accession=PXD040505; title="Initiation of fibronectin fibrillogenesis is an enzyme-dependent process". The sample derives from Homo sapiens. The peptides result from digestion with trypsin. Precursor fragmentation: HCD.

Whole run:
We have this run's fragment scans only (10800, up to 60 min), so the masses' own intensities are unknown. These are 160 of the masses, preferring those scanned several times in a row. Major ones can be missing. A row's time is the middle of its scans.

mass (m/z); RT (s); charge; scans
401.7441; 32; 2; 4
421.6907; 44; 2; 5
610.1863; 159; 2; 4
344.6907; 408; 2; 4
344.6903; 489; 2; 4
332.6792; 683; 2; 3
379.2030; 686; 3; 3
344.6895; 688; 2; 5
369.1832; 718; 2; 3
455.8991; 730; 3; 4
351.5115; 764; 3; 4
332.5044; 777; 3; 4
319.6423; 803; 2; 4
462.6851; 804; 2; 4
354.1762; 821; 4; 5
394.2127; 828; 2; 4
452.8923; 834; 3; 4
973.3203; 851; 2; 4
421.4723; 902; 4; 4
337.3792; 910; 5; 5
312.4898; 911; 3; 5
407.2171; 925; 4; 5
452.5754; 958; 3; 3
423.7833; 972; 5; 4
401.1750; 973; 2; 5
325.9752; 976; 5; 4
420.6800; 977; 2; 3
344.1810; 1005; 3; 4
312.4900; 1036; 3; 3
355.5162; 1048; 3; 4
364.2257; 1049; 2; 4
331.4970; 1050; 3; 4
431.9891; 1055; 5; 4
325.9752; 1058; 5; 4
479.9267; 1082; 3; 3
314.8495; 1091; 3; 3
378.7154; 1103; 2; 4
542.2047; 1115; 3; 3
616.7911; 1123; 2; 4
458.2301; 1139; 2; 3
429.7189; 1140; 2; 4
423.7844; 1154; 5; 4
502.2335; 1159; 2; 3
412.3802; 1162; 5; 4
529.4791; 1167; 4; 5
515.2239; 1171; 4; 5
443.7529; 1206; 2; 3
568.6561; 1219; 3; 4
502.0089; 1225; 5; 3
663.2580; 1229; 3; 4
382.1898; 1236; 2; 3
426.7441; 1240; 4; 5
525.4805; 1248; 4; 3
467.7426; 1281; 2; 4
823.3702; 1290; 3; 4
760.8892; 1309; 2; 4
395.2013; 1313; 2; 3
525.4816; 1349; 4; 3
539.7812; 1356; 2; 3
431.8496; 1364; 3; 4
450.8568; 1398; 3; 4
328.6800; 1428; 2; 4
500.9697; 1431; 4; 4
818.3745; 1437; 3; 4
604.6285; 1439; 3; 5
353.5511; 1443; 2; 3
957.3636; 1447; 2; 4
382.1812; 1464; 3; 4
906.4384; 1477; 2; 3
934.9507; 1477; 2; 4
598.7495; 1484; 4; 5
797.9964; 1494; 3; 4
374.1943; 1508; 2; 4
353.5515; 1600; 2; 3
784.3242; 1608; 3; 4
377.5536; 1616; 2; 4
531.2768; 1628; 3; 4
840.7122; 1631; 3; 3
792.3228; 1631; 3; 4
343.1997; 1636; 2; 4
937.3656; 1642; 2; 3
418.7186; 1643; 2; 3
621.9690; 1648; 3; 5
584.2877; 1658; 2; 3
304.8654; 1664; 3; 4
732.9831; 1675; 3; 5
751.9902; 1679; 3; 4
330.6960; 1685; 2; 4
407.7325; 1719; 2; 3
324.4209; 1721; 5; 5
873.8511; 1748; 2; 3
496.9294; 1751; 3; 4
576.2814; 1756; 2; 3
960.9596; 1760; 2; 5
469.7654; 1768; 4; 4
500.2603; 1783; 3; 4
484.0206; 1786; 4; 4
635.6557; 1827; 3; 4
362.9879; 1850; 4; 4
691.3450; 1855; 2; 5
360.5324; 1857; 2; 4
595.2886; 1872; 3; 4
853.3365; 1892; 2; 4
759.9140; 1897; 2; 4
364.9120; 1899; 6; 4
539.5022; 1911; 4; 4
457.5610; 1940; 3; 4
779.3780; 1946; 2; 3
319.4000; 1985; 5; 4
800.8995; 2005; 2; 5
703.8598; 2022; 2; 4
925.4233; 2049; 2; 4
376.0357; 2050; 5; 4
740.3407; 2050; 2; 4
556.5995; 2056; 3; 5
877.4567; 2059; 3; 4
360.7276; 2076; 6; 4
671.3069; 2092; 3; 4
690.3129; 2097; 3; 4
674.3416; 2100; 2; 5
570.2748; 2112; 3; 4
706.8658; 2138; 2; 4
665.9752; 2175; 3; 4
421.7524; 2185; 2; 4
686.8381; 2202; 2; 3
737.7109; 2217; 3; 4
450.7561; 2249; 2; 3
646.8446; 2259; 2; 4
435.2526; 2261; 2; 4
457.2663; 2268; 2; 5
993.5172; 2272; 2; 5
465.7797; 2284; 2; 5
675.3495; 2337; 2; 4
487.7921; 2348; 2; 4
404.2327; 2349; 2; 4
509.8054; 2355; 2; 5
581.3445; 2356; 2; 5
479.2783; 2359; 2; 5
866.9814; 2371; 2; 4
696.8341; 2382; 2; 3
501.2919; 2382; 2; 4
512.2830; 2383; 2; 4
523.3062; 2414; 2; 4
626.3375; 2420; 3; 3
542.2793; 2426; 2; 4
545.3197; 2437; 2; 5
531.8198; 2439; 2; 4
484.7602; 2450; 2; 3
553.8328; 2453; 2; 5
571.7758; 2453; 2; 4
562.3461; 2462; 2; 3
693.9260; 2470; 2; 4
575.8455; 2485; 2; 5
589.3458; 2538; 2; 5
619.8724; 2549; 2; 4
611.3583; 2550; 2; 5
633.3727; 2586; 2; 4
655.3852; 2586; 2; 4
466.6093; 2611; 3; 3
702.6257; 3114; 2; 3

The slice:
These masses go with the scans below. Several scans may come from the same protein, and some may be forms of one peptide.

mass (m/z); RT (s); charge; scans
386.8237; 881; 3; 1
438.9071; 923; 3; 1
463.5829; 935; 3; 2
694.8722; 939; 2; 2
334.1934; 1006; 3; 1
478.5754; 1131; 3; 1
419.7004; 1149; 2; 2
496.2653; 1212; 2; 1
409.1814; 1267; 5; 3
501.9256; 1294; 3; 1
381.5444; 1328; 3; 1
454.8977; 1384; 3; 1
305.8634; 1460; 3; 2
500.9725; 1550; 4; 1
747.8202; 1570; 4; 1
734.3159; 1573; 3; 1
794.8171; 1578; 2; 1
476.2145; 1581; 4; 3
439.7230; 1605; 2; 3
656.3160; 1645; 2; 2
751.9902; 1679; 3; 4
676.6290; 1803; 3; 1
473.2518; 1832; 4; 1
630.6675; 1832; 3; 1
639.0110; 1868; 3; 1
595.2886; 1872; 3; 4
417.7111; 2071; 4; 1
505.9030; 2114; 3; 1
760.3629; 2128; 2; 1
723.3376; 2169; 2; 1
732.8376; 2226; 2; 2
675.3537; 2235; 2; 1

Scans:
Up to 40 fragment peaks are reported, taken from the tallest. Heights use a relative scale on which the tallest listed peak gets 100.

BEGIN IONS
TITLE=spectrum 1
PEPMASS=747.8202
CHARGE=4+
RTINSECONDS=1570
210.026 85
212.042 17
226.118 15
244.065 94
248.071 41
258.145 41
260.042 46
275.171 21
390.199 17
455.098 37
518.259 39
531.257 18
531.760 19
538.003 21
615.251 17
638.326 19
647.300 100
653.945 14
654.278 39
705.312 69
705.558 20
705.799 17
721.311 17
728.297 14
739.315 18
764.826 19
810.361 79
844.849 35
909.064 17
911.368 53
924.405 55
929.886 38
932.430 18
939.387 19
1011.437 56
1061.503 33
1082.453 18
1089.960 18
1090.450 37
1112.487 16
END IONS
Peaks accounted for:
mz,ion
275.17,y2 +QK
390.20,y3 +D
518.26,y4 +Q
647.30,y5 +E
810.36,y6 +Y
924.41,y7 +N
1011.44,y8 +S
1112.49,y9 +T
248.07,b2 +SC[Carbamidomethyl]
615.25,b11^2
844.85,b14^2 +LWC[Carbamidomethyl]
258.15,y2-NH3
1090.45,y18-NH3^2
929.89,b16-H2O^2
Best match: SC[Carbamidomethyl]TTEGRQDGHLWC[Carbamidomethyl]STTSNYEQDQK
Conf.: 0.99
Other contenders: none
From: Fibronectin (FN1, P02751)

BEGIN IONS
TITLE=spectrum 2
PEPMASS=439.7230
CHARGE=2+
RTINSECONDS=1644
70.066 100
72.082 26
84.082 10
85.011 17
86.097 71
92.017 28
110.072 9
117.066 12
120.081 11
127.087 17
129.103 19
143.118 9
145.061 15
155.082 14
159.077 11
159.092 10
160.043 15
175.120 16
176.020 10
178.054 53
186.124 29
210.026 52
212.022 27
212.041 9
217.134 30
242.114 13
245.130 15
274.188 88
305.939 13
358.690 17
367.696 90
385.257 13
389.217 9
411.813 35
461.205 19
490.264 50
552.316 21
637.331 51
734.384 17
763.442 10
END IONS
Peaks accounted for:
mz,ion
175.12,y1 +R
274.19,y2 +V
389.22,y3 +D
490.26,y4 +T
637.33,y5 +F
734.38,y6 +P
367.70,y6^2
145.06,b2 +SG
242.11,b3 +P
358.69,y6-H2O^2
117.07,a2
127.09,int(GP-CO)
155.08,int(GP)
217.13,int(PF-CO)
245.13,int(PF)
461.21,int(PFTD)
70.07,P immonium
72.08,V immonium
120.08,F immonium
Best match: SGPFTDVR
Conf.: 0.99
Other contenders: none
From: Fibronectin (FN1, P02751)

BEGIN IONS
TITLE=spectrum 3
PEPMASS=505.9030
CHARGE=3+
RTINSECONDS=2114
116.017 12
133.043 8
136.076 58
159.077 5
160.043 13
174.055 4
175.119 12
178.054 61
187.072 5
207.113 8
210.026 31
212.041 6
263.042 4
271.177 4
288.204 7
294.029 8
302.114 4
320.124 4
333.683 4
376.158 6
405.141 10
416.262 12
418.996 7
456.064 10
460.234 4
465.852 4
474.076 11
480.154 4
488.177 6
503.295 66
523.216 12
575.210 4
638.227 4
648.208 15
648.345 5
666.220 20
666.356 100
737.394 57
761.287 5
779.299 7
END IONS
Peaks accounted for:
mz,ion
175.12,y1 +R
288.20,y2 +L
416.26,y3 +Q
503.30,y4 +S
666.36,y5 +Y
333.68,y5^2
737.39,y6 +A
187.07,b2 +GE
405.14,b3 +W[Dioxidation]
666.22,b5 +TC[Carbamidomethyl]
779.30,b6 +I
271.18,y2-NH3
648.35,y5-H2O
488.18,b4-H2O
648.21,b5-H2O
761.29,b6-H2O
159.08,a2
638.23,a5
302.11,int(W[Dioxidation]T-H2O)
320.12,int(W[Dioxidation]T)
480.15,int(W[Dioxidation]TC[Carbamidomethyl])
133.04,C(cam) immonium
136.08,Y immonium
Best match: GEW[Dioxidation]TC[Carbamidomethyl]IAYSQLR
Conf.: 0.90
Other contenders: none
From: Fibronectin (FN1, P02751)

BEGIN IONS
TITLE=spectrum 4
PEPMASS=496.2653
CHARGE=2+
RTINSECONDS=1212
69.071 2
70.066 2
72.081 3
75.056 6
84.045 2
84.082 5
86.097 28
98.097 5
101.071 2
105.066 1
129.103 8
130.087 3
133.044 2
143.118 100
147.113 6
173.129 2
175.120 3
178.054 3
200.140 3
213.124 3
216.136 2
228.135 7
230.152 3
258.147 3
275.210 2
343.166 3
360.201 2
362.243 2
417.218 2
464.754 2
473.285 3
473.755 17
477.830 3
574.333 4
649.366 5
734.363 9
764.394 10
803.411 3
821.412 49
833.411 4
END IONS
Peaks accounted for:
mz,ion
147.11,y1 +K
275.21,y2 +K
362.24,y3 +S
649.37,y5 +TW
764.39,y6 +D
821.41,y7 +G
228.14,b2 +[Carbamidomethyl]-IG
343.17,b3 +D
129.10,y1-H2O
130.09,y1-NH3
803.41,y7-H2O
143.12,a1
200.14,a2
216.14,int(SK)
84.08,K-NH3 immonium
86.10,L/I immonium
Best match: [Carbamidomethyl]-IGDTWSKK
Conf.: 0.80
Other contenders: anything else 0.20
From: Fibronectin (FN1, P02751), if the peptide is right

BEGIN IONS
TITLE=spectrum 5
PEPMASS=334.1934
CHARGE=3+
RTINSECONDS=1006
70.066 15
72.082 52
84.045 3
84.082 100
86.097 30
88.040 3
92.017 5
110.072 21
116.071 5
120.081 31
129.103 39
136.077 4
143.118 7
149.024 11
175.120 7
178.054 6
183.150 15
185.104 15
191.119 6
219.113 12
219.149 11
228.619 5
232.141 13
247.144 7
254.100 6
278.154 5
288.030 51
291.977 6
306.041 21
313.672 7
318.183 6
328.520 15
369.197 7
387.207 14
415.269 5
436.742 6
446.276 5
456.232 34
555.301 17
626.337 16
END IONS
Peaks accounted for:
mz,ion
175.12,y1 +R
232.14,y2 +G
369.20,y3 +H
185.10,y3^2
456.23,y4 +S
228.62,y4^2
555.30,y5 +V
278.15,y5^2
626.34,y6 +A
313.67,y6^2
387.21,y7^2 +F
436.74,y8^2 +V
446.28,b4
328.52,p-NH3^3
191.12,int(FA-CO)
219.11,int(FA)
219.15,int(VF-CO)
247.14,int(VF)
318.18,int(VFA)
72.08,V immonium
84.08,K-NH3 immonium
110.07,H immonium
120.08,F immonium
Best match: KVFAVSHGR
Conf.: 0.99
Other contenders: none
From: Fibronectin (FN1, P02751)

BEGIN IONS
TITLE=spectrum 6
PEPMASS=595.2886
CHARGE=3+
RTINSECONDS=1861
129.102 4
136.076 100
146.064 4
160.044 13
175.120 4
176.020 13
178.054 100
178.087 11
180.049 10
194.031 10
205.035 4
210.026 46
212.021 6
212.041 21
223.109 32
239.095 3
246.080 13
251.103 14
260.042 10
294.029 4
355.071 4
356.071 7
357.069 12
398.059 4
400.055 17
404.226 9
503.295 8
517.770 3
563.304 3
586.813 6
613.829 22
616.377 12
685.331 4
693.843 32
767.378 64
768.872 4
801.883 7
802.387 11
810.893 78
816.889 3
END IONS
Peaks accounted for:
mz,ion
175.12,y1 +R
404.23,y3 +QT
503.30,y4 +V
616.38,y5 +L
563.30,y9^2
613.83,y10^2 +T
693.84,y11^2 +C[Carbamidomethyl]
767.38,y12^2 +F
810.89,y13^2 +S
251.10,b2 +YS
685.33,y11-NH3^2
801.88,y13-H2O^2
802.39,y13-NH3^2
223.11,a2
136.08,Y immonium
Best match: YSFC[Carbamidomethyl]TDH[Carbamidomethyl]TVLVQTR
Conf.: 0.55
Other contenders: YSFC[Carbamidomethyl]TD[Carbamidomethyl]HTVLVQTR 0.20; anything else 0.25
From: Fibronectin (FN1, P02751), if the peptide is right

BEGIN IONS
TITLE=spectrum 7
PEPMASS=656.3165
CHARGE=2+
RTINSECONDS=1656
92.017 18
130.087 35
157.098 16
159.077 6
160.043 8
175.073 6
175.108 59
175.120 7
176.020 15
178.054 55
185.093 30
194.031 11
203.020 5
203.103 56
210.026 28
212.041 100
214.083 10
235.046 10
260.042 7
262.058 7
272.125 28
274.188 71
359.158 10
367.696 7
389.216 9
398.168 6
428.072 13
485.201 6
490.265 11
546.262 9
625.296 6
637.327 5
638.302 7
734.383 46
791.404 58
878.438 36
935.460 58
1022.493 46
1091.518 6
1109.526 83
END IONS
Compared with scan 2, this peptide measures about 433.19 Da heavier. Recurring here: scan 2's y1, y2, y3, y4, y5, y6 and y6^2.
Peaks accounted for:
mz,ion
175.12,y1 +R
274.19,y2 +V
389.22,y3 +D
490.27,y4 +T
637.33,y5 +F
734.38,y6 +P
367.70,y6^2
791.40,y7 +G
878.44,y8 +S
935.46,y9 +G
1022.49,y10 +S
1109.53,y11 +S
203.10,b2 +TT
1091.52,y11-H2O
546.26,y11-H2O^2
185.09,b2-H2O
272.13,b3-H2O
359.16,b4-H2O
175.11,a2
175.07,int(SS)
Best match: TTSSGSGPFTDVR
Conf.: 0.99
Other contenders: none
From: Fibronectin (FN1, P02751)

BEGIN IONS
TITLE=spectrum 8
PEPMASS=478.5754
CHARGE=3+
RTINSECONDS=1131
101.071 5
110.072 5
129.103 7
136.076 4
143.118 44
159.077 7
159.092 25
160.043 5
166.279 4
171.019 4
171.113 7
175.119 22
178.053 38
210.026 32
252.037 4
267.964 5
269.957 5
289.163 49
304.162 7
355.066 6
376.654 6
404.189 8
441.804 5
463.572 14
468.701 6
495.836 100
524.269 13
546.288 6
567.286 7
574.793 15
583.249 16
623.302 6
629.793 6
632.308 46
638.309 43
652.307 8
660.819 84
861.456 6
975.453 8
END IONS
Peaks accounted for:
mz,ion
175.12,y1 +R
289.16,y2 +N
404.19,y3 +D
861.46,y6 +SKK[Glutaryl]
524.27,y7^2 +W
574.79,y8^2 +T
632.31,y9^2 +D
660.82,y10^2 +G
171.11,b2 +IG
623.30,y9-H2O^2
652.31,y10-NH3^2
143.12,a2
159.09,W immonium
Best match: IGDTWSKK[Glutaryl]DNR
Conf.: 0.50
Other contenders: IGDTWSK[Glutaryl]KDNR 0.40
From: Fibronectin (FN1, P02751)

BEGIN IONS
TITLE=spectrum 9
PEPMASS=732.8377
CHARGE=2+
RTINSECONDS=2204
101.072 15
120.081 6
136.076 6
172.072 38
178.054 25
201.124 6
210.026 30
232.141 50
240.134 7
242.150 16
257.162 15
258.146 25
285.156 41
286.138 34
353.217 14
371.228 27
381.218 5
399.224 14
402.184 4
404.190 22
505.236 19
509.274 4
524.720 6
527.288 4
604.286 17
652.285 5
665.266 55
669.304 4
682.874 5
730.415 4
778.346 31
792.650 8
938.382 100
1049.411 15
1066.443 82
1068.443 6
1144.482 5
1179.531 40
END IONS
Peaks accounted for:
mz,ion
232.14,y2 +GR
404.19,y4 +GN[Deamidated]
505.24,y5 +T
665.27,y6 +C[Carbamidomethyl]
778.35,y7 +I
938.38,y8 +C[Carbamidomethyl]
1066.44,y9 +Q
1179.53,y10 +L
172.07,b2 +GN
285.16,b3 +L
1049.41,y9-NH3
524.72,y9-H2O^2
381.22,b4-NH3
509.27,b5-NH3
669.30,b6-NH3
257.16,a3
242.15,int(LQ)
101.07,Q immonium
Best match: GNLLQC[Carbamidomethyl]IC[Carbamidomethyl]TGN[Deamidated]GR with an M+1 precursor
Conf.: 0.45
Other contenders: GN[Deamidated]LLQC[Carbamidomethyl]IC[Carbamidomethyl]TGN[Deamidated]GR 0.20; anything else 0.35
From: Fibronectin (FN1, P02751), if the peptide is right

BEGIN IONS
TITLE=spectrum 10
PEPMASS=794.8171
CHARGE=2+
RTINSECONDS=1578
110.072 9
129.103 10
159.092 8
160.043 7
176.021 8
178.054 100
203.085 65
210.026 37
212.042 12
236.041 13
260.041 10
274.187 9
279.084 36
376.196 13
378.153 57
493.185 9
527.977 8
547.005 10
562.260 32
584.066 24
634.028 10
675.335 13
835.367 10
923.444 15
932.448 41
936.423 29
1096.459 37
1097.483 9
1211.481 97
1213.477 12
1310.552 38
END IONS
Peaks accounted for:
mz,ion
376.20,y4
562.26,y6 +GE
835.37,y8 +C[Carbamidomethyl]L
936.42,y9 +T
1096.46,y10 +C[Carbamidomethyl]
1211.48,y11 +D
1310.55,y12 +V
279.08,b2 +M[Oxidation]M
378.15,b3 +V
493.19,b4 +D
Best match: M[Oxidation]MVDC[Carbamidomethyl]TC[Carbamidomethyl]LGEGSGR
Conf.: 0.60
Other contenders: MM[Oxidation]VDC[Carbamidomethyl]TC[Carbamidomethyl]LGEGSGR 0.40
From: Fibronectin (FN1, P02751)

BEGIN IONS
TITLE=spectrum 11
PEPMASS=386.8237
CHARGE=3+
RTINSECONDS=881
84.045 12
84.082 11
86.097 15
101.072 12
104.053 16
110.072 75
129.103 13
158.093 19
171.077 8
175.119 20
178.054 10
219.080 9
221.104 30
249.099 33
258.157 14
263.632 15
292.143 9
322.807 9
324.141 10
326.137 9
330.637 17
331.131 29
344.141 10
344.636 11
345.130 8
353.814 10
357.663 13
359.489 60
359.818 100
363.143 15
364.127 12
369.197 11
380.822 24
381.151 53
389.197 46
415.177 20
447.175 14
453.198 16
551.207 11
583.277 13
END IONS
Peaks accounted for:
mz,ion
175.12,y1 +R
453.20,y3 +M[Oxidation]M
324.14,y5^2 +GH
447.18,y7^2 +DM
344.14,y8^3 +H
381.15,b3 +QHD
158.09,y1-NH3
389.20,y3-CH4SO
583.28,y5-CH4SO
292.14,y5-CH4SO^2
415.18,y7-CH4SO^2
249.10,b2-NH3
363.14,b3-H2O
364.13,b3-NH3
551.21,b5-H2O
344.64,b6-H2O^2
345.13,b6-NH3^2
101.07,a1
380.82,p-H2O^3
84.05,Q-NH3 immonium
104.05,M immonium
110.07,H immonium
Best match: QHDMGHM[Oxidation]MR
Conf.: 0.50
Other contenders: QHDMGHMM[Oxidation]R 0.45
From: Fibronectin (FN1, P02751)

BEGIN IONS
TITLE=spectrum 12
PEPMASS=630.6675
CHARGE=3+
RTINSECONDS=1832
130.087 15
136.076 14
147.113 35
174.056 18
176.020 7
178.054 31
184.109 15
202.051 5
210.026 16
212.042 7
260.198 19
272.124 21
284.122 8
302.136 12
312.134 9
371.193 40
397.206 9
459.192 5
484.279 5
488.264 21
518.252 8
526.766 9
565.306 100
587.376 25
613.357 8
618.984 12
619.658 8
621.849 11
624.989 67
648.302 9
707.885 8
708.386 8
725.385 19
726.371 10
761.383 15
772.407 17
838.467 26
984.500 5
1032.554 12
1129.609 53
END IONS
Peaks accounted for:
mz,ion
147.11,y1 +K
260.20,y2 +I
725.39,y6
838.47,y7 +L
488.26,y8^2 +H
1032.55,y9 +G
1129.61,y10 +P
565.31,y10^2
621.85,y11^2 +I
707.89,y13^2 +AT
772.41,y14^2 +E
648.30,b5
761.38,b6 +I
526.77,b9^2 +PGH
130.09,y1-NH3
459.19,b3-NH3
518.25,b9-NH3^2
624.99,p-NH3^3
302.14,int(EAT)
136.08,Y immonium
708.39,y13^2 iso1
Best match: W[Dioxidation]KEATIPGHLNSYTIK
Conf.: 0.90
Other contenders: none
From: Fibronectin (FN1, P02751)

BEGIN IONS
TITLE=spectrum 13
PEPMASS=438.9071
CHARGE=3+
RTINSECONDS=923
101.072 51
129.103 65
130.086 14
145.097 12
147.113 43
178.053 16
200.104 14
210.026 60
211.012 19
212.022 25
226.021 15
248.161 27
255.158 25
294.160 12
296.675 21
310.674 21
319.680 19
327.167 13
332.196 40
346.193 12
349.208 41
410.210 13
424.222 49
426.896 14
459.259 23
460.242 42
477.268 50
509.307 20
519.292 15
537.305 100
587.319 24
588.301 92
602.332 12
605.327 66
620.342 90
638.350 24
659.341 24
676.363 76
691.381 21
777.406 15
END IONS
Peaks accounted for: none made
Best match: no confident match

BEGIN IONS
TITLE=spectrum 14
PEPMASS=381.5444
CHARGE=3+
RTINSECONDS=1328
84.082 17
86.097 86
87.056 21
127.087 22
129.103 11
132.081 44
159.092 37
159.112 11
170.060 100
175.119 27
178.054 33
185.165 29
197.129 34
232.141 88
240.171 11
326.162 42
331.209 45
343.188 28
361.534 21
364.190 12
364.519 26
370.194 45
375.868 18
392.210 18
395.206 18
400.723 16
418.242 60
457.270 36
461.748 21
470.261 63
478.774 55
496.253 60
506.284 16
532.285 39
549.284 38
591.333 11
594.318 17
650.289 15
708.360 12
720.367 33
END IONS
Peaks accounted for:
mz,ion
175.12,y1 +R
232.14,y2 +G
331.21,y3 +V
418.24,y4 +S
532.29,y5 +N
400.72,y7^2 +PK[Carbamyl]
478.77,y8^2 +R
343.19,b2 +WR
392.21,y7-NH3^2
470.26,y8-NH3^2
326.16,b2-NH3
594.32,b4-NH3
708.36,b5-NH3
375.87,p-NH3^3
87.06,N immonium
159.09,W immonium
Best match: WRPK[Carbamyl]NSVGR
Conf.: 0.85
Other contenders: anything else 0.15
From: Fibronectin (FN1, P02751)

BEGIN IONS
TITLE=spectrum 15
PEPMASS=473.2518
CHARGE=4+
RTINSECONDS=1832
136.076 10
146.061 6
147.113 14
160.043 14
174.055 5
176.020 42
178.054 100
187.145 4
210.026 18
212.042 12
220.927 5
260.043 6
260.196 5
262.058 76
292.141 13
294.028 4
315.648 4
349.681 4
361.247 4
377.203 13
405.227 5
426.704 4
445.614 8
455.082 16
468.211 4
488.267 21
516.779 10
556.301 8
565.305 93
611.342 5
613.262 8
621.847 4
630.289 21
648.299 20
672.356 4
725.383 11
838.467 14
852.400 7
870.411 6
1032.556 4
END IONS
Same neutral mass as scan 12, at another charge and at about the same time. Shared peaks include that scan's y1, y2, y6, y7, y8^2, y9, y10^2 and y11^2.
Peaks accounted for:
mz,ion
147.11,y1 +K
260.20,y2 +I
361.25,y3 +T
611.34,y5 +SY
725.38,y6 +N
838.47,y7 +L
488.27,y8^2 +H
1032.56,y9 +G
516.78,y9^2
565.31,y10^2 +P
377.20,y10^3
621.85,y11^2 +I
648.30,b5
556.30,y10-H2O^2
630.29,b5-H2O
315.65,b5-H2O^2
292.14,int(PGH)
405.23,int(IPGH)
136.08,Y immonium
Best match: W[Dioxidation]KEATIPGHLNSYTIK
Conf.: 0.85
Other contenders: anything else 0.15
From: Fibronectin (FN1, P02751)

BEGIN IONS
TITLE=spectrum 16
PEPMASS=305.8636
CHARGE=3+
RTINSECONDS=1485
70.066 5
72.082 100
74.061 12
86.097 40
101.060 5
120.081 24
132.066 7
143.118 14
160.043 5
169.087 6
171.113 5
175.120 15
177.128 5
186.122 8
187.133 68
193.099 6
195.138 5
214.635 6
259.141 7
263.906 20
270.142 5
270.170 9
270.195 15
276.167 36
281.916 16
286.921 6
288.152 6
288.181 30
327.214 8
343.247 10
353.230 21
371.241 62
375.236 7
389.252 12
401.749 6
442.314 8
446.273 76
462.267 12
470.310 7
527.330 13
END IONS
Peaks accounted for:
mz,ion
175.12,y1 +R
276.17,y2 +T
389.25,y3 +L
446.27,y4 +G
270.20,b2 +RL
371.24,b3 +T
186.12,b3^2
470.31,b4 +V
527.33,b5 +G
259.14,y2-NH3
214.64,y4-H2O^2
353.23,b3-H2O
343.25,a3
442.31,a4
143.12,int(GL-CO)
171.11,int(GL)
72.08,V immonium
74.06,T immonium
86.10,L/I immonium
Best match: RLTVGLTR
Conf.: 0.99
Other contenders: none
From: Fibronectin (FN1, P02751)

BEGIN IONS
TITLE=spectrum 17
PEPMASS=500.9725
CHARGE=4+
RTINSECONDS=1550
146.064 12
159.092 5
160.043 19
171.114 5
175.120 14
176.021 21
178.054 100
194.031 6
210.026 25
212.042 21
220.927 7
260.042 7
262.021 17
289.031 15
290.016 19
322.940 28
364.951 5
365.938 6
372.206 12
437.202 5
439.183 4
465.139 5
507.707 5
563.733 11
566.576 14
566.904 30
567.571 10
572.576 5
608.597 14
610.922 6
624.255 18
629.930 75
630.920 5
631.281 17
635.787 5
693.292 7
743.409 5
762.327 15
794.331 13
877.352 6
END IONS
Peaks accounted for:
mz,ion
175.12,y1 +R
437.20,y3 +MM
631.28,y5 +GH
762.33,y6 +M
877.35,y7 +D
439.18,y7^2
507.71,y8^2 +H
635.79,y10^2 +KQ
693.29,y11^2 +D
794.33,y12^2 +W[Oxidation]
572.58,y13^3 +Q
610.92,y14^3 +D
629.93,y15^3 +G
171.11,b2 +IG
159.09,W immonium
Best match: IGDQW[Oxidation]DKQHDMGHMMR
Conf.: 0.90
Other contenders: none
From: Fibronectin (FN1, P02751)

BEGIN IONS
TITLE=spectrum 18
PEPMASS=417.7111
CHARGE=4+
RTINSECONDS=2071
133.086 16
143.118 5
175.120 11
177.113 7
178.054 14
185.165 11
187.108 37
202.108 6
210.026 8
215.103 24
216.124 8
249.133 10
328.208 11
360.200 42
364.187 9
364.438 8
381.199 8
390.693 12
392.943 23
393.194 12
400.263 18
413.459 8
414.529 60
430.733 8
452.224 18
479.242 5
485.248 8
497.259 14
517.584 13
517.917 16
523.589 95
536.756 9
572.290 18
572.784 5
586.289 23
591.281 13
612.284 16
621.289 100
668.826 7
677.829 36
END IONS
Peaks accounted for:
mz,ion
175.12,y1 +R
360.20,y3 +GQ
497.26,y4 +H
249.13,y4^2
621.29,y11^2
414.53,y11^3
677.83,y12^2 +I
452.22,y12^3
485.25,y13^3 +V
364.19,y13^4
523.59,y14^3 +D
392.94,y14^4
215.10,b2 +VD
612.28,y11-H2O^2
668.83,y12-H2O^2
187.11,a2
413.46,p-NH3^4
364.44,y13^4 iso1
393.19,y14^4 iso1
Best match: VDVIPVNLPGEHGQR, carrying a potassium ion in place of a proton (+37.956 Da) at an undetermined site
Conf.: 0.90
Other contenders: none
From: Fibronectin (FN1, P02751)

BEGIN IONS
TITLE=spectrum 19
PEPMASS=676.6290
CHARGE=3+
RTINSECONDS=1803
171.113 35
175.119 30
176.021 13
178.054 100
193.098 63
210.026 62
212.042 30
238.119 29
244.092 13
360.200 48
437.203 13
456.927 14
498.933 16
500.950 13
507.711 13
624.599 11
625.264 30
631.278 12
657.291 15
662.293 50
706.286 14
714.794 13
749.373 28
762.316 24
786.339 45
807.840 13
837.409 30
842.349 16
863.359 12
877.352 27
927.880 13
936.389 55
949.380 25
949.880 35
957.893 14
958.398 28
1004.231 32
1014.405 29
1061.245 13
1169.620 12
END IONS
Against scan 17, the neutral mass is about 27.00 Da heavier. Shared peaks include that scan's b2, y1, y3, y5, y6, y7 and y8^2. Moved by the same mass, divided by the ion's charge: that scan's y12^2 to 807.84.
Peaks accounted for:
mz,ion
175.12,y1 +R
437.20,y3 +MM
631.28,y5 +GH
762.32,y6 +M
877.35,y7 +D
1014.41,y8 +H
507.71,y8^2
657.29,y10^2 +K[Carbamyl]Q
714.79,y11^2 +D
807.84,y12^2 +W
957.89,y15^2 +GDQ
171.11,b2 +IG
706.29,y11-NH3^2
863.36,y13-NH3^2
949.38,y15-NH3^2
625.26,b10-NH3^2
949.88,y15-NH3^2 iso1
958.40,y15^2 iso1
Best match: IGDQWDK[Carbamyl]QHDMGHMMR
Conf.: 0.85
Other contenders: anything else 0.15
From: Fibronectin (FN1, P02751)

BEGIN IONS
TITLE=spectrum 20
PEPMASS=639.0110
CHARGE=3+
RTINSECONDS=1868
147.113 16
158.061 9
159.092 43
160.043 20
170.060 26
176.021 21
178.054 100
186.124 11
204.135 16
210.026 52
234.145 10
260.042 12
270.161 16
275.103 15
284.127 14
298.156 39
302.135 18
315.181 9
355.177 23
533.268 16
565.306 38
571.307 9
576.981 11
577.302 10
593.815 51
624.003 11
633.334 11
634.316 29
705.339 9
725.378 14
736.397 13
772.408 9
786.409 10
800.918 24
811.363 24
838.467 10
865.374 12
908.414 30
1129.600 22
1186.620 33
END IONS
Peaks accounted for:
mz,ion
147.11,y1 +K
725.38,y6
838.47,y7 +L
1186.62,y10 +PGH[Carbamidomethyl]
593.82,y10^2
736.40,y13^2 +ATI
800.92,y14^2 +E
576.98,y15^3 +K
315.18,b2 +WK
298.16,b2-NH3
633.33,p-NH3^3
302.14,int(EAT)
159.09,W immonium
Best match: WKEATIPGH[Carbamidomethyl]LNSYTIK
Conf.: 0.25
Other contenders: WKE[Carbamidomethyl]ATIPGHLNSYTIK 0.05; anything else 0.70
From: Fibronectin (FN1, P02751), if the peptide is right

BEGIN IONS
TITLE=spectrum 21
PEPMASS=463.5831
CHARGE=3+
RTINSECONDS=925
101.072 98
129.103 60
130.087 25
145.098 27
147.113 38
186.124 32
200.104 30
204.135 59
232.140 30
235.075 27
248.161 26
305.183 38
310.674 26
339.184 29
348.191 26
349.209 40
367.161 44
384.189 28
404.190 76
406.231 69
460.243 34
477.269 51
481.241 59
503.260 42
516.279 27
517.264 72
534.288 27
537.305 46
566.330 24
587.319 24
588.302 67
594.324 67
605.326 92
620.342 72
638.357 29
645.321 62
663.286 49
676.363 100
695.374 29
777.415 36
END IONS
Peaks accounted for:
mz,ion
147.11,y1 +K
248.16,y2 +T
349.21,y3 +T
477.27,y4 +Q
605.33,y5 +Q
676.36,y6 +A
777.42,y7 +T
129.10,y1-H2O
130.09,y1-NH3
460.24,y4-NH3
587.32,y5-H2O
588.30,y5-NH3
384.19,b3-H2O
481.24,b4-H2O
594.32,b5-H2O
695.37,b6-H2O
348.19,b6-H2O^2
200.10,int(AQ)
101.07,Q immonium
Best match: [Carbamidomethyl]-ESKPLTAQQTTK
Conf.: 0.45
Other contenders: ESK[Carbamidomethyl]PLTAQQTTK 0.15; E[Carbamidomethyl]SKPLTAQQTTK 0.10; anything else 0.30
From: Fibronectin (FN1, P02751), if the peptide is right

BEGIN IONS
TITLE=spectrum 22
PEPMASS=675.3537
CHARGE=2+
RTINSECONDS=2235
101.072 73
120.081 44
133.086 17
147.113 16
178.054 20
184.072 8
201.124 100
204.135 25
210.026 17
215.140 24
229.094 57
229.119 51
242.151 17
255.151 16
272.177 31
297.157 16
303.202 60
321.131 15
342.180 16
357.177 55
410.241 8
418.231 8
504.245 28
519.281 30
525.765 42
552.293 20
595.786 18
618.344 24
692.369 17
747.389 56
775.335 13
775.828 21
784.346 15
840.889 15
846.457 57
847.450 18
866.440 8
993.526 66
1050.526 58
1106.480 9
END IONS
Peaks accounted for:
mz,ion
204.14,y1 +K[Carbamidomethyl]
303.20,y2 +V
418.23,y3 +D
519.28,y4 +T
618.34,y5 +V
747.39,y6 +E
846.46,y7 +V
993.53,y8 +F
229.12,b2 +DL
357.18,b3 +Q
504.25,b4 +F
552.29,y9-H2O^2
201.12,a2
242.15,int(LQ)
101.07,Q immonium
120.08,F immonium
Best match: DLQFVEVTDVK[Carbamidomethyl]
Conf.: 0.65
Other contenders: anything else 0.35
From: Fibronectin (FN1, P02751), if the peptide is right

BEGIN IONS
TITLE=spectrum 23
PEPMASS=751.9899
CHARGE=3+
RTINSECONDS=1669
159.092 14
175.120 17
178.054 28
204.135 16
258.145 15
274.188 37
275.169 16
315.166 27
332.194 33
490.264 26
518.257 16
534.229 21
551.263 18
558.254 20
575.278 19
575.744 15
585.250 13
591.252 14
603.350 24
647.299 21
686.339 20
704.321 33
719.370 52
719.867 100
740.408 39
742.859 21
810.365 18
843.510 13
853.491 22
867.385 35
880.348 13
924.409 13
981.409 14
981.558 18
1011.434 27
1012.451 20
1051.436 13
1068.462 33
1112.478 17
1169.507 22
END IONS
Peaks accounted for:
mz,ion
204.14,y1 +K[Carbamidomethyl]
332.19,y2 +Q
575.28,y4 +QD
704.32,y5 +E
867.39,y6 +Y
1068.46,y8 +SN
1169.51,y9 +T
585.25,y9^2
551.26,b5
315.17,y2-NH3
558.25,y4-NH3
1051.44,y8-NH3
534.23,b5-NH3
880.35,b7-NH3
159.09,W immonium
Best match: QDGHLWC[Carbamidomethyl]STTSNYEQDQK[Carbamidomethyl]
Conf.: 0.30
Other contenders: QDGHLWC[Carbamidomethyl]STTSNYEQD[Carbamidomethyl]QK 0.05; anything else 0.65
From: Fibronectin (FN1, P02751), if the peptide is right

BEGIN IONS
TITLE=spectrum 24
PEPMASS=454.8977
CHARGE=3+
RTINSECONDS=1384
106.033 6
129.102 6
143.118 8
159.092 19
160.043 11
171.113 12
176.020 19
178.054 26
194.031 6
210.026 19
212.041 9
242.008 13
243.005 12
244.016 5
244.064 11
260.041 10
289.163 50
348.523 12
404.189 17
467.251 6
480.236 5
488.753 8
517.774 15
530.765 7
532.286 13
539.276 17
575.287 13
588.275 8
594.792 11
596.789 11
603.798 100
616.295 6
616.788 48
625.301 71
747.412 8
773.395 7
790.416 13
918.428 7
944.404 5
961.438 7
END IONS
Peaks accounted for:
mz,ion
289.16,y2 +NR
404.19,y3 +D
532.29,y4 +K
790.42,y6 +SK[Carbamyl]
488.75,y7^2 +W
539.28,y8^2 +T
596.79,y9^2 +D
625.30,y10^2 +G
171.11,b2 +IG
594.79,b10^2
773.40,y6-NH3
480.24,y7-NH3^2
530.77,y8-NH3^2
588.28,y9-NH3^2
616.30,y10-H2O^2
616.79,y10-NH3^2
143.12,a2
159.09,W immonium
Best match: IGDTWSK[Carbamyl]KDNR
Conf.: 0.50
Other contenders: IGDTWSKK[Carbamyl]DNR 0.35; anything else 0.15
From: Fibronectin (FN1, P02751)

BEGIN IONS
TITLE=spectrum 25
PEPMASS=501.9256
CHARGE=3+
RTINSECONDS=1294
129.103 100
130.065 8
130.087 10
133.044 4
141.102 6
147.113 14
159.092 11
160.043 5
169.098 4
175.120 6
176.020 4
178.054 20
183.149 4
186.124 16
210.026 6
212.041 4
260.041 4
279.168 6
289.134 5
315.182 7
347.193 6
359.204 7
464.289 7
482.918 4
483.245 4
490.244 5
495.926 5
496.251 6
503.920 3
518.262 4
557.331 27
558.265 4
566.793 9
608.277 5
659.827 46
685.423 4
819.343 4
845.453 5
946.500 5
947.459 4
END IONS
Peaks accounted for:
mz,ion
147.11,y1 +K
347.19,y3 +AE
557.33,y5 +PI
279.17,y5^2
685.42,y6 +K
845.45,y7 +C[Carbamidomethyl]
946.50,y8 +T
566.79,y9^2 +W
659.83,y11^2 +GE
482.92,y12^3 +K
186.12,b2 +GK
558.27,b5 +GEW
819.34,b7 +TC[Carbamidomethyl]
129.10,y1-H2O
130.09,y1-NH3
169.10,b2-NH3
495.93,p-H2O^3
496.25,p-NH3^3
289.13,int(C[Carbamidomethyl]K)
133.04,C(cam) immonium
159.09,W immonium
Best match: GKGEWTC[Carbamidomethyl]KPIAEK
Conf.: 0.99
Other contenders: none
From: Fibronectin (FN1, P02751)

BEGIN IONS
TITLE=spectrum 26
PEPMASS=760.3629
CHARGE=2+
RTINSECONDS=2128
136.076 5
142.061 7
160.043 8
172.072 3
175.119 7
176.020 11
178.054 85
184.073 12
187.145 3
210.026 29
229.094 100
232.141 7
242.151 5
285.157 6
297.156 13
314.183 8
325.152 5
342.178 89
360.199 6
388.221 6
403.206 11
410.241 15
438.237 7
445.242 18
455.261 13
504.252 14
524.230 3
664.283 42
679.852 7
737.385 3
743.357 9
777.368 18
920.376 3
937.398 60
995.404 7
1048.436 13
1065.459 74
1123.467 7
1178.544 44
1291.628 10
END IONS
Peaks accounted for:
mz,ion
175.12,y1 +R
232.14,y2 +G
403.21,y4 +GN
504.25,y5 +T
664.28,y6 +C[Carbamidomethyl]
777.37,y7 +I
937.40,y8 +C[Carbamidomethyl]
1065.46,y9 +Q
1178.54,y10 +L
1291.63,y11 +L
229.09,b2 +[Carbamidomethyl]-GN
342.18,b3 +L
455.26,b4 +L
743.36,b6 +QC[Carbamidomethyl]
920.38,y8-NH3
1048.44,y9-NH3
524.23,y9-H2O^2
325.15,b3-NH3
438.24,b4-NH3
314.18,a3
172.07,int(GN)
242.15,int(LQ)
Best match: [Carbamidomethyl]-GNLLQC[Carbamidomethyl]IC[Carbamidomethyl]TGNGR
Conf.: 0.70
Other contenders: anything else 0.30
From: Fibronectin (FN1, P02751), if the peptide is right

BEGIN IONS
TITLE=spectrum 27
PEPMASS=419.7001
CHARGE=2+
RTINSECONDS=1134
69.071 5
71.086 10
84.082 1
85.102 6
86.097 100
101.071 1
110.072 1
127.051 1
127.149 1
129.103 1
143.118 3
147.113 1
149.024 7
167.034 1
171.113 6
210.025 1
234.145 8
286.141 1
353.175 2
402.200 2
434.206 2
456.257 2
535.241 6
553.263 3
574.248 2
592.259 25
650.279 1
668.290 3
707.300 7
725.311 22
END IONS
Peaks accounted for:
mz,ion
147.11,y1 +K
234.15,y2 +S
553.26,y4 +TW[Dioxidation]
668.29,y5 +D
725.31,y6 +G
171.11,b2 +IG
286.14,b3 +D
129.10,y1-H2O
434.21,y3-H2O
650.28,y5-H2O
707.30,y6-H2O
143.12,a2
84.08,K-NH3 immonium
86.10,L/I immonium
Best match: IGDTW[Dioxidation]SK
Conf.: 0.90
Other contenders: none
From: Fibronectin (FN1, P02751)

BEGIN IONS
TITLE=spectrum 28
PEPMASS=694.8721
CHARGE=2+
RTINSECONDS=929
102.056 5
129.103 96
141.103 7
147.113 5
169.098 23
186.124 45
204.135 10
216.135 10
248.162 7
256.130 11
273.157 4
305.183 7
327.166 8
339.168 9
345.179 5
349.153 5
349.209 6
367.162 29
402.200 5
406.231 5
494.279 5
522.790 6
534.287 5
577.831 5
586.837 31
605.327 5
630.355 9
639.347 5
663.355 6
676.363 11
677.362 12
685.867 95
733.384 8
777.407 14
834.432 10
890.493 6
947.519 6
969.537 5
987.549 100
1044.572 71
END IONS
Peaks accounted for: none made
Best match: no reliable match

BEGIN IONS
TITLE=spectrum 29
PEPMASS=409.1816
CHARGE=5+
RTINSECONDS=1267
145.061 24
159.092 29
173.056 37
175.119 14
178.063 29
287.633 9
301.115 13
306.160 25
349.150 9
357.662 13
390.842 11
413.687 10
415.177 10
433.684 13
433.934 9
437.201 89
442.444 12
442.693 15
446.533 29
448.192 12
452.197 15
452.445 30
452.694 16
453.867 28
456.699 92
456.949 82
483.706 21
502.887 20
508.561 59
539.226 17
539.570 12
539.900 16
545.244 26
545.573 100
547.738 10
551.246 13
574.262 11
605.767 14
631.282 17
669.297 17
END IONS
Peaks accounted for:
mz,ion
175.12,y1 +R
306.16,y2 +M
437.20,y3 +M
574.26,y4 +H
287.63,y4^2
631.28,y5 +G
159.09,W immonium
Best match: [Carbamidomethyl]-IGDQWDKQHDMGHMMR
Conf.: 0.20
Other contenders: IGDQWDKQH[Carbamidomethyl]DMGHMMR 0.05; anything else 0.75
From: Fibronectin (FN1, P02751), if the peptide is right

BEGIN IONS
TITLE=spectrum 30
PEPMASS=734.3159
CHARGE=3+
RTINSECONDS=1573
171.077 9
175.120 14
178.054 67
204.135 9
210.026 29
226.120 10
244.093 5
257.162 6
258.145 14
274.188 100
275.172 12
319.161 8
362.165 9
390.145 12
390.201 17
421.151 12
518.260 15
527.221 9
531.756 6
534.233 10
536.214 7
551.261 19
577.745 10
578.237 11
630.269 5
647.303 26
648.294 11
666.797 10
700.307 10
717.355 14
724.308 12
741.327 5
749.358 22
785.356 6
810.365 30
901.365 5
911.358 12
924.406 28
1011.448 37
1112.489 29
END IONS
Compared with scan 1, this peptide measures about 787.33 Da lighter. Shared peaks include scan 1's y2, y3, y4, y5, y6, y7, y8 and y9.
Peaks accounted for:
mz,ion
275.17,y2 +QK
390.20,y3 +D
518.26,y4 +Q
647.30,y5 +E
810.37,y6 +Y
924.41,y7 +N
1011.45,y8 +S
1112.49,y9 +T
244.09,b2 +QD
551.26,b5 +GHL
741.33,b6 +W[Trp->Kynurenin]
901.37,b7 +C[Carbamidomethyl]
257.16,y2-H2O
258.15,y2-NH3
630.27,y5-NH3
421.15,b4-NH3
534.23,b5-NH3
724.31,b6-NH3
362.17,b6-H2O^2
536.21,b9-H2O^2
Best match: QDGHLW[Trp->Kynurenin]C[Carbamidomethyl]STTSNYEQDQK
Conf.: 0.90
Other contenders: none
From: Fibronectin (FN1, P02751)

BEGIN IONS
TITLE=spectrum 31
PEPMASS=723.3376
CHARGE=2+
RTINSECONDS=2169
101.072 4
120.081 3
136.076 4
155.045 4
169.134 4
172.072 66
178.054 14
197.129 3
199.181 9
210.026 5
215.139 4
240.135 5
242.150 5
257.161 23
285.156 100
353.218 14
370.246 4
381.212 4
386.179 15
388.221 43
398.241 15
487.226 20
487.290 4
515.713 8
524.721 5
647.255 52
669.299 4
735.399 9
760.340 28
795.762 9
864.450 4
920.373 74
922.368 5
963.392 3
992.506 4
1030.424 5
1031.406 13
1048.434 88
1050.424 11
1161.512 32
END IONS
Peaks accounted for:
mz,ion
386.18,y4
487.23,y5 +T
647.26,y6 +C[Carbamidomethyl]
760.34,y7 +I
920.37,y8 +C[Carbamidomethyl]
1048.43,y9 +Q
524.72,y9^2
1161.51,y10 +L
172.07,b2 +GN
285.16,b3 +L
398.24,b4 +L
1030.42,y9-H2O
1031.41,y9-NH3
515.71,y9-H2O^2
155.05,b2-NH3
381.21,b4-NH3
669.30,b6-NH3
257.16,a3
370.25,a4
242.15,int(LQ)
101.07,Q immonium
Best match: GNLLQC[Carbamidomethyl]IC[Carbamidomethyl]TGN[Ammonia-loss]GR
Conf.: 0.70
Other contenders: anything else 0.30
From: Fibronectin (FN1, P02751), if the peptide is right

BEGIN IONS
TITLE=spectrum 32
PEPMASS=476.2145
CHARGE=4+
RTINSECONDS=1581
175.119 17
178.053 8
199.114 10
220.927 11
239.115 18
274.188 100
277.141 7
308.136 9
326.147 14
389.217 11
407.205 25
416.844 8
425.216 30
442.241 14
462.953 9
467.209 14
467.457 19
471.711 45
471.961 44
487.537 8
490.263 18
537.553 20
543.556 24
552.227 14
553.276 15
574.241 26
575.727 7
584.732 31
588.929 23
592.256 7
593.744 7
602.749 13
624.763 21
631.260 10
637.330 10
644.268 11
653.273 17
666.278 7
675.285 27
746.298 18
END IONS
Peaks accounted for: none made
Best match: unknown

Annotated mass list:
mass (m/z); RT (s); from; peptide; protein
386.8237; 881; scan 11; QHDMGHM[Oxidation]MR (site uncertain); FN1
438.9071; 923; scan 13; unassigned; -
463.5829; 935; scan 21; [Carbamidomethyl]-ESKPLTAQQTTK (only a guess); FN1, if the peptide is right
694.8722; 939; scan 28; unassigned; -
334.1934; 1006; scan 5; KVFAVSHGR; FN1
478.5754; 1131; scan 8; IGDTWSKK[Glutaryl]DNR (site uncertain); FN1
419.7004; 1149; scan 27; IGDTW[Dioxidation]SK; FN1
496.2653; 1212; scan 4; [Carbamidomethyl]-IGDTWSKK (uncertain); FN1, if the peptide is right
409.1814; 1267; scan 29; [Carbamidomethyl]-IGDQWDKQHDMGHMMR (only a guess); FN1, if the peptide is right
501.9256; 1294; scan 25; GKGEWTC[Carbamidomethyl]KPIAEK; FN1
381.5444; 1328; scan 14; WRPK[Carbamyl]NSVGR; FN1
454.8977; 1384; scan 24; IGDTWSK[Carbamyl]KDNR (site uncertain); FN1
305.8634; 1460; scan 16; RLTVGLTR; FN1
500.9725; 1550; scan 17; IGDQW[Oxidation]DKQHDMGHMMR; FN1
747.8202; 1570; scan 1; SC[Carbamidomethyl]TTEGRQDGHLWC[Carbamidomethyl]STTSNYEQDQK; FN1
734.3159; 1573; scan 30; QDGHLW[Trp->Kynurenin]C[Carbamidomethyl]STTSNYEQDQK; FN1
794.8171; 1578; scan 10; M[Oxidation]MVDC[Carbamidomethyl]TC[Carbamidomethyl]LGEGSGR (site uncertain); FN1
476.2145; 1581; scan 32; unassigned; -
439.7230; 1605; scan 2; SGPFTDVR; FN1
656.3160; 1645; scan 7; TTSSGSGPFTDVR; FN1
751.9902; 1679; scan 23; QDGHLWC[Carbamidomethyl]STTSNYEQDQK[Carbamidomethyl] (only a guess); FN1, if the peptide is right
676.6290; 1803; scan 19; IGDQWDK[Carbamyl]QHDMGHMMR; FN1
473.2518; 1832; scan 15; W[Dioxidation]KEATIPGHLNSYTIK; FN1
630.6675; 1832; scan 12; W[Dioxidation]KEATIPGHLNSYTIK; FN1
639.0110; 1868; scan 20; WKEATIPGH[Carbamidomethyl]LNSYTIK (only a guess); FN1, if the peptide is right
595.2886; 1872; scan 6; YSFC[Carbamidomethyl]TDH[Carbamidomethyl]TVLVQTR (uncertain); FN1, if the peptide is right
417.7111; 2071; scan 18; VDVIPVNLPGEHGQR and a potassium ion in place of a proton (+37.956 Da), position not fixed by the fragments; FN1
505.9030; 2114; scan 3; GEW[Dioxidation]TC[Carbamidomethyl]IAYSQLR; FN1
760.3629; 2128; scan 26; [Carbamidomethyl]-GNLLQC[Carbamidomethyl]IC[Carbamidomethyl]TGNGR (uncertain); FN1, if the peptide is right
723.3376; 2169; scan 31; GNLLQC[Carbamidomethyl]IC[Carbamidomethyl]TGN[Ammonia-loss]GR (uncertain); FN1, if the peptide is right
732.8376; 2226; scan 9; GNLLQC[Carbamidomethyl]IC[Carbamidomethyl]TGN[Deamidated]GR with an M+1 precursor (only a guess); FN1, if the peptide is right
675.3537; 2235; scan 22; DLQFVEVTDVK[Carbamidomethyl] (uncertain); FN1, if the peptide is right

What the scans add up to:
- Scans 1, 2, 3, 5, 7, 8, 10, 11, 12, 14, 15, 16, 17, 18, 19, 24, 25, 27 and 30: 16 peptides of Fibronectin (FN1, P02751). These scans cover residues 173-185, 209-222, 242-252, 278-290, 373-397, 480-495, 504-515, 645-669, 939-953, 976-984 and 1028-1035 of its 2477 residues. Scans 4, 6, 9, 20, 21, 22, 23, 26, 29 and 31 may belong here too.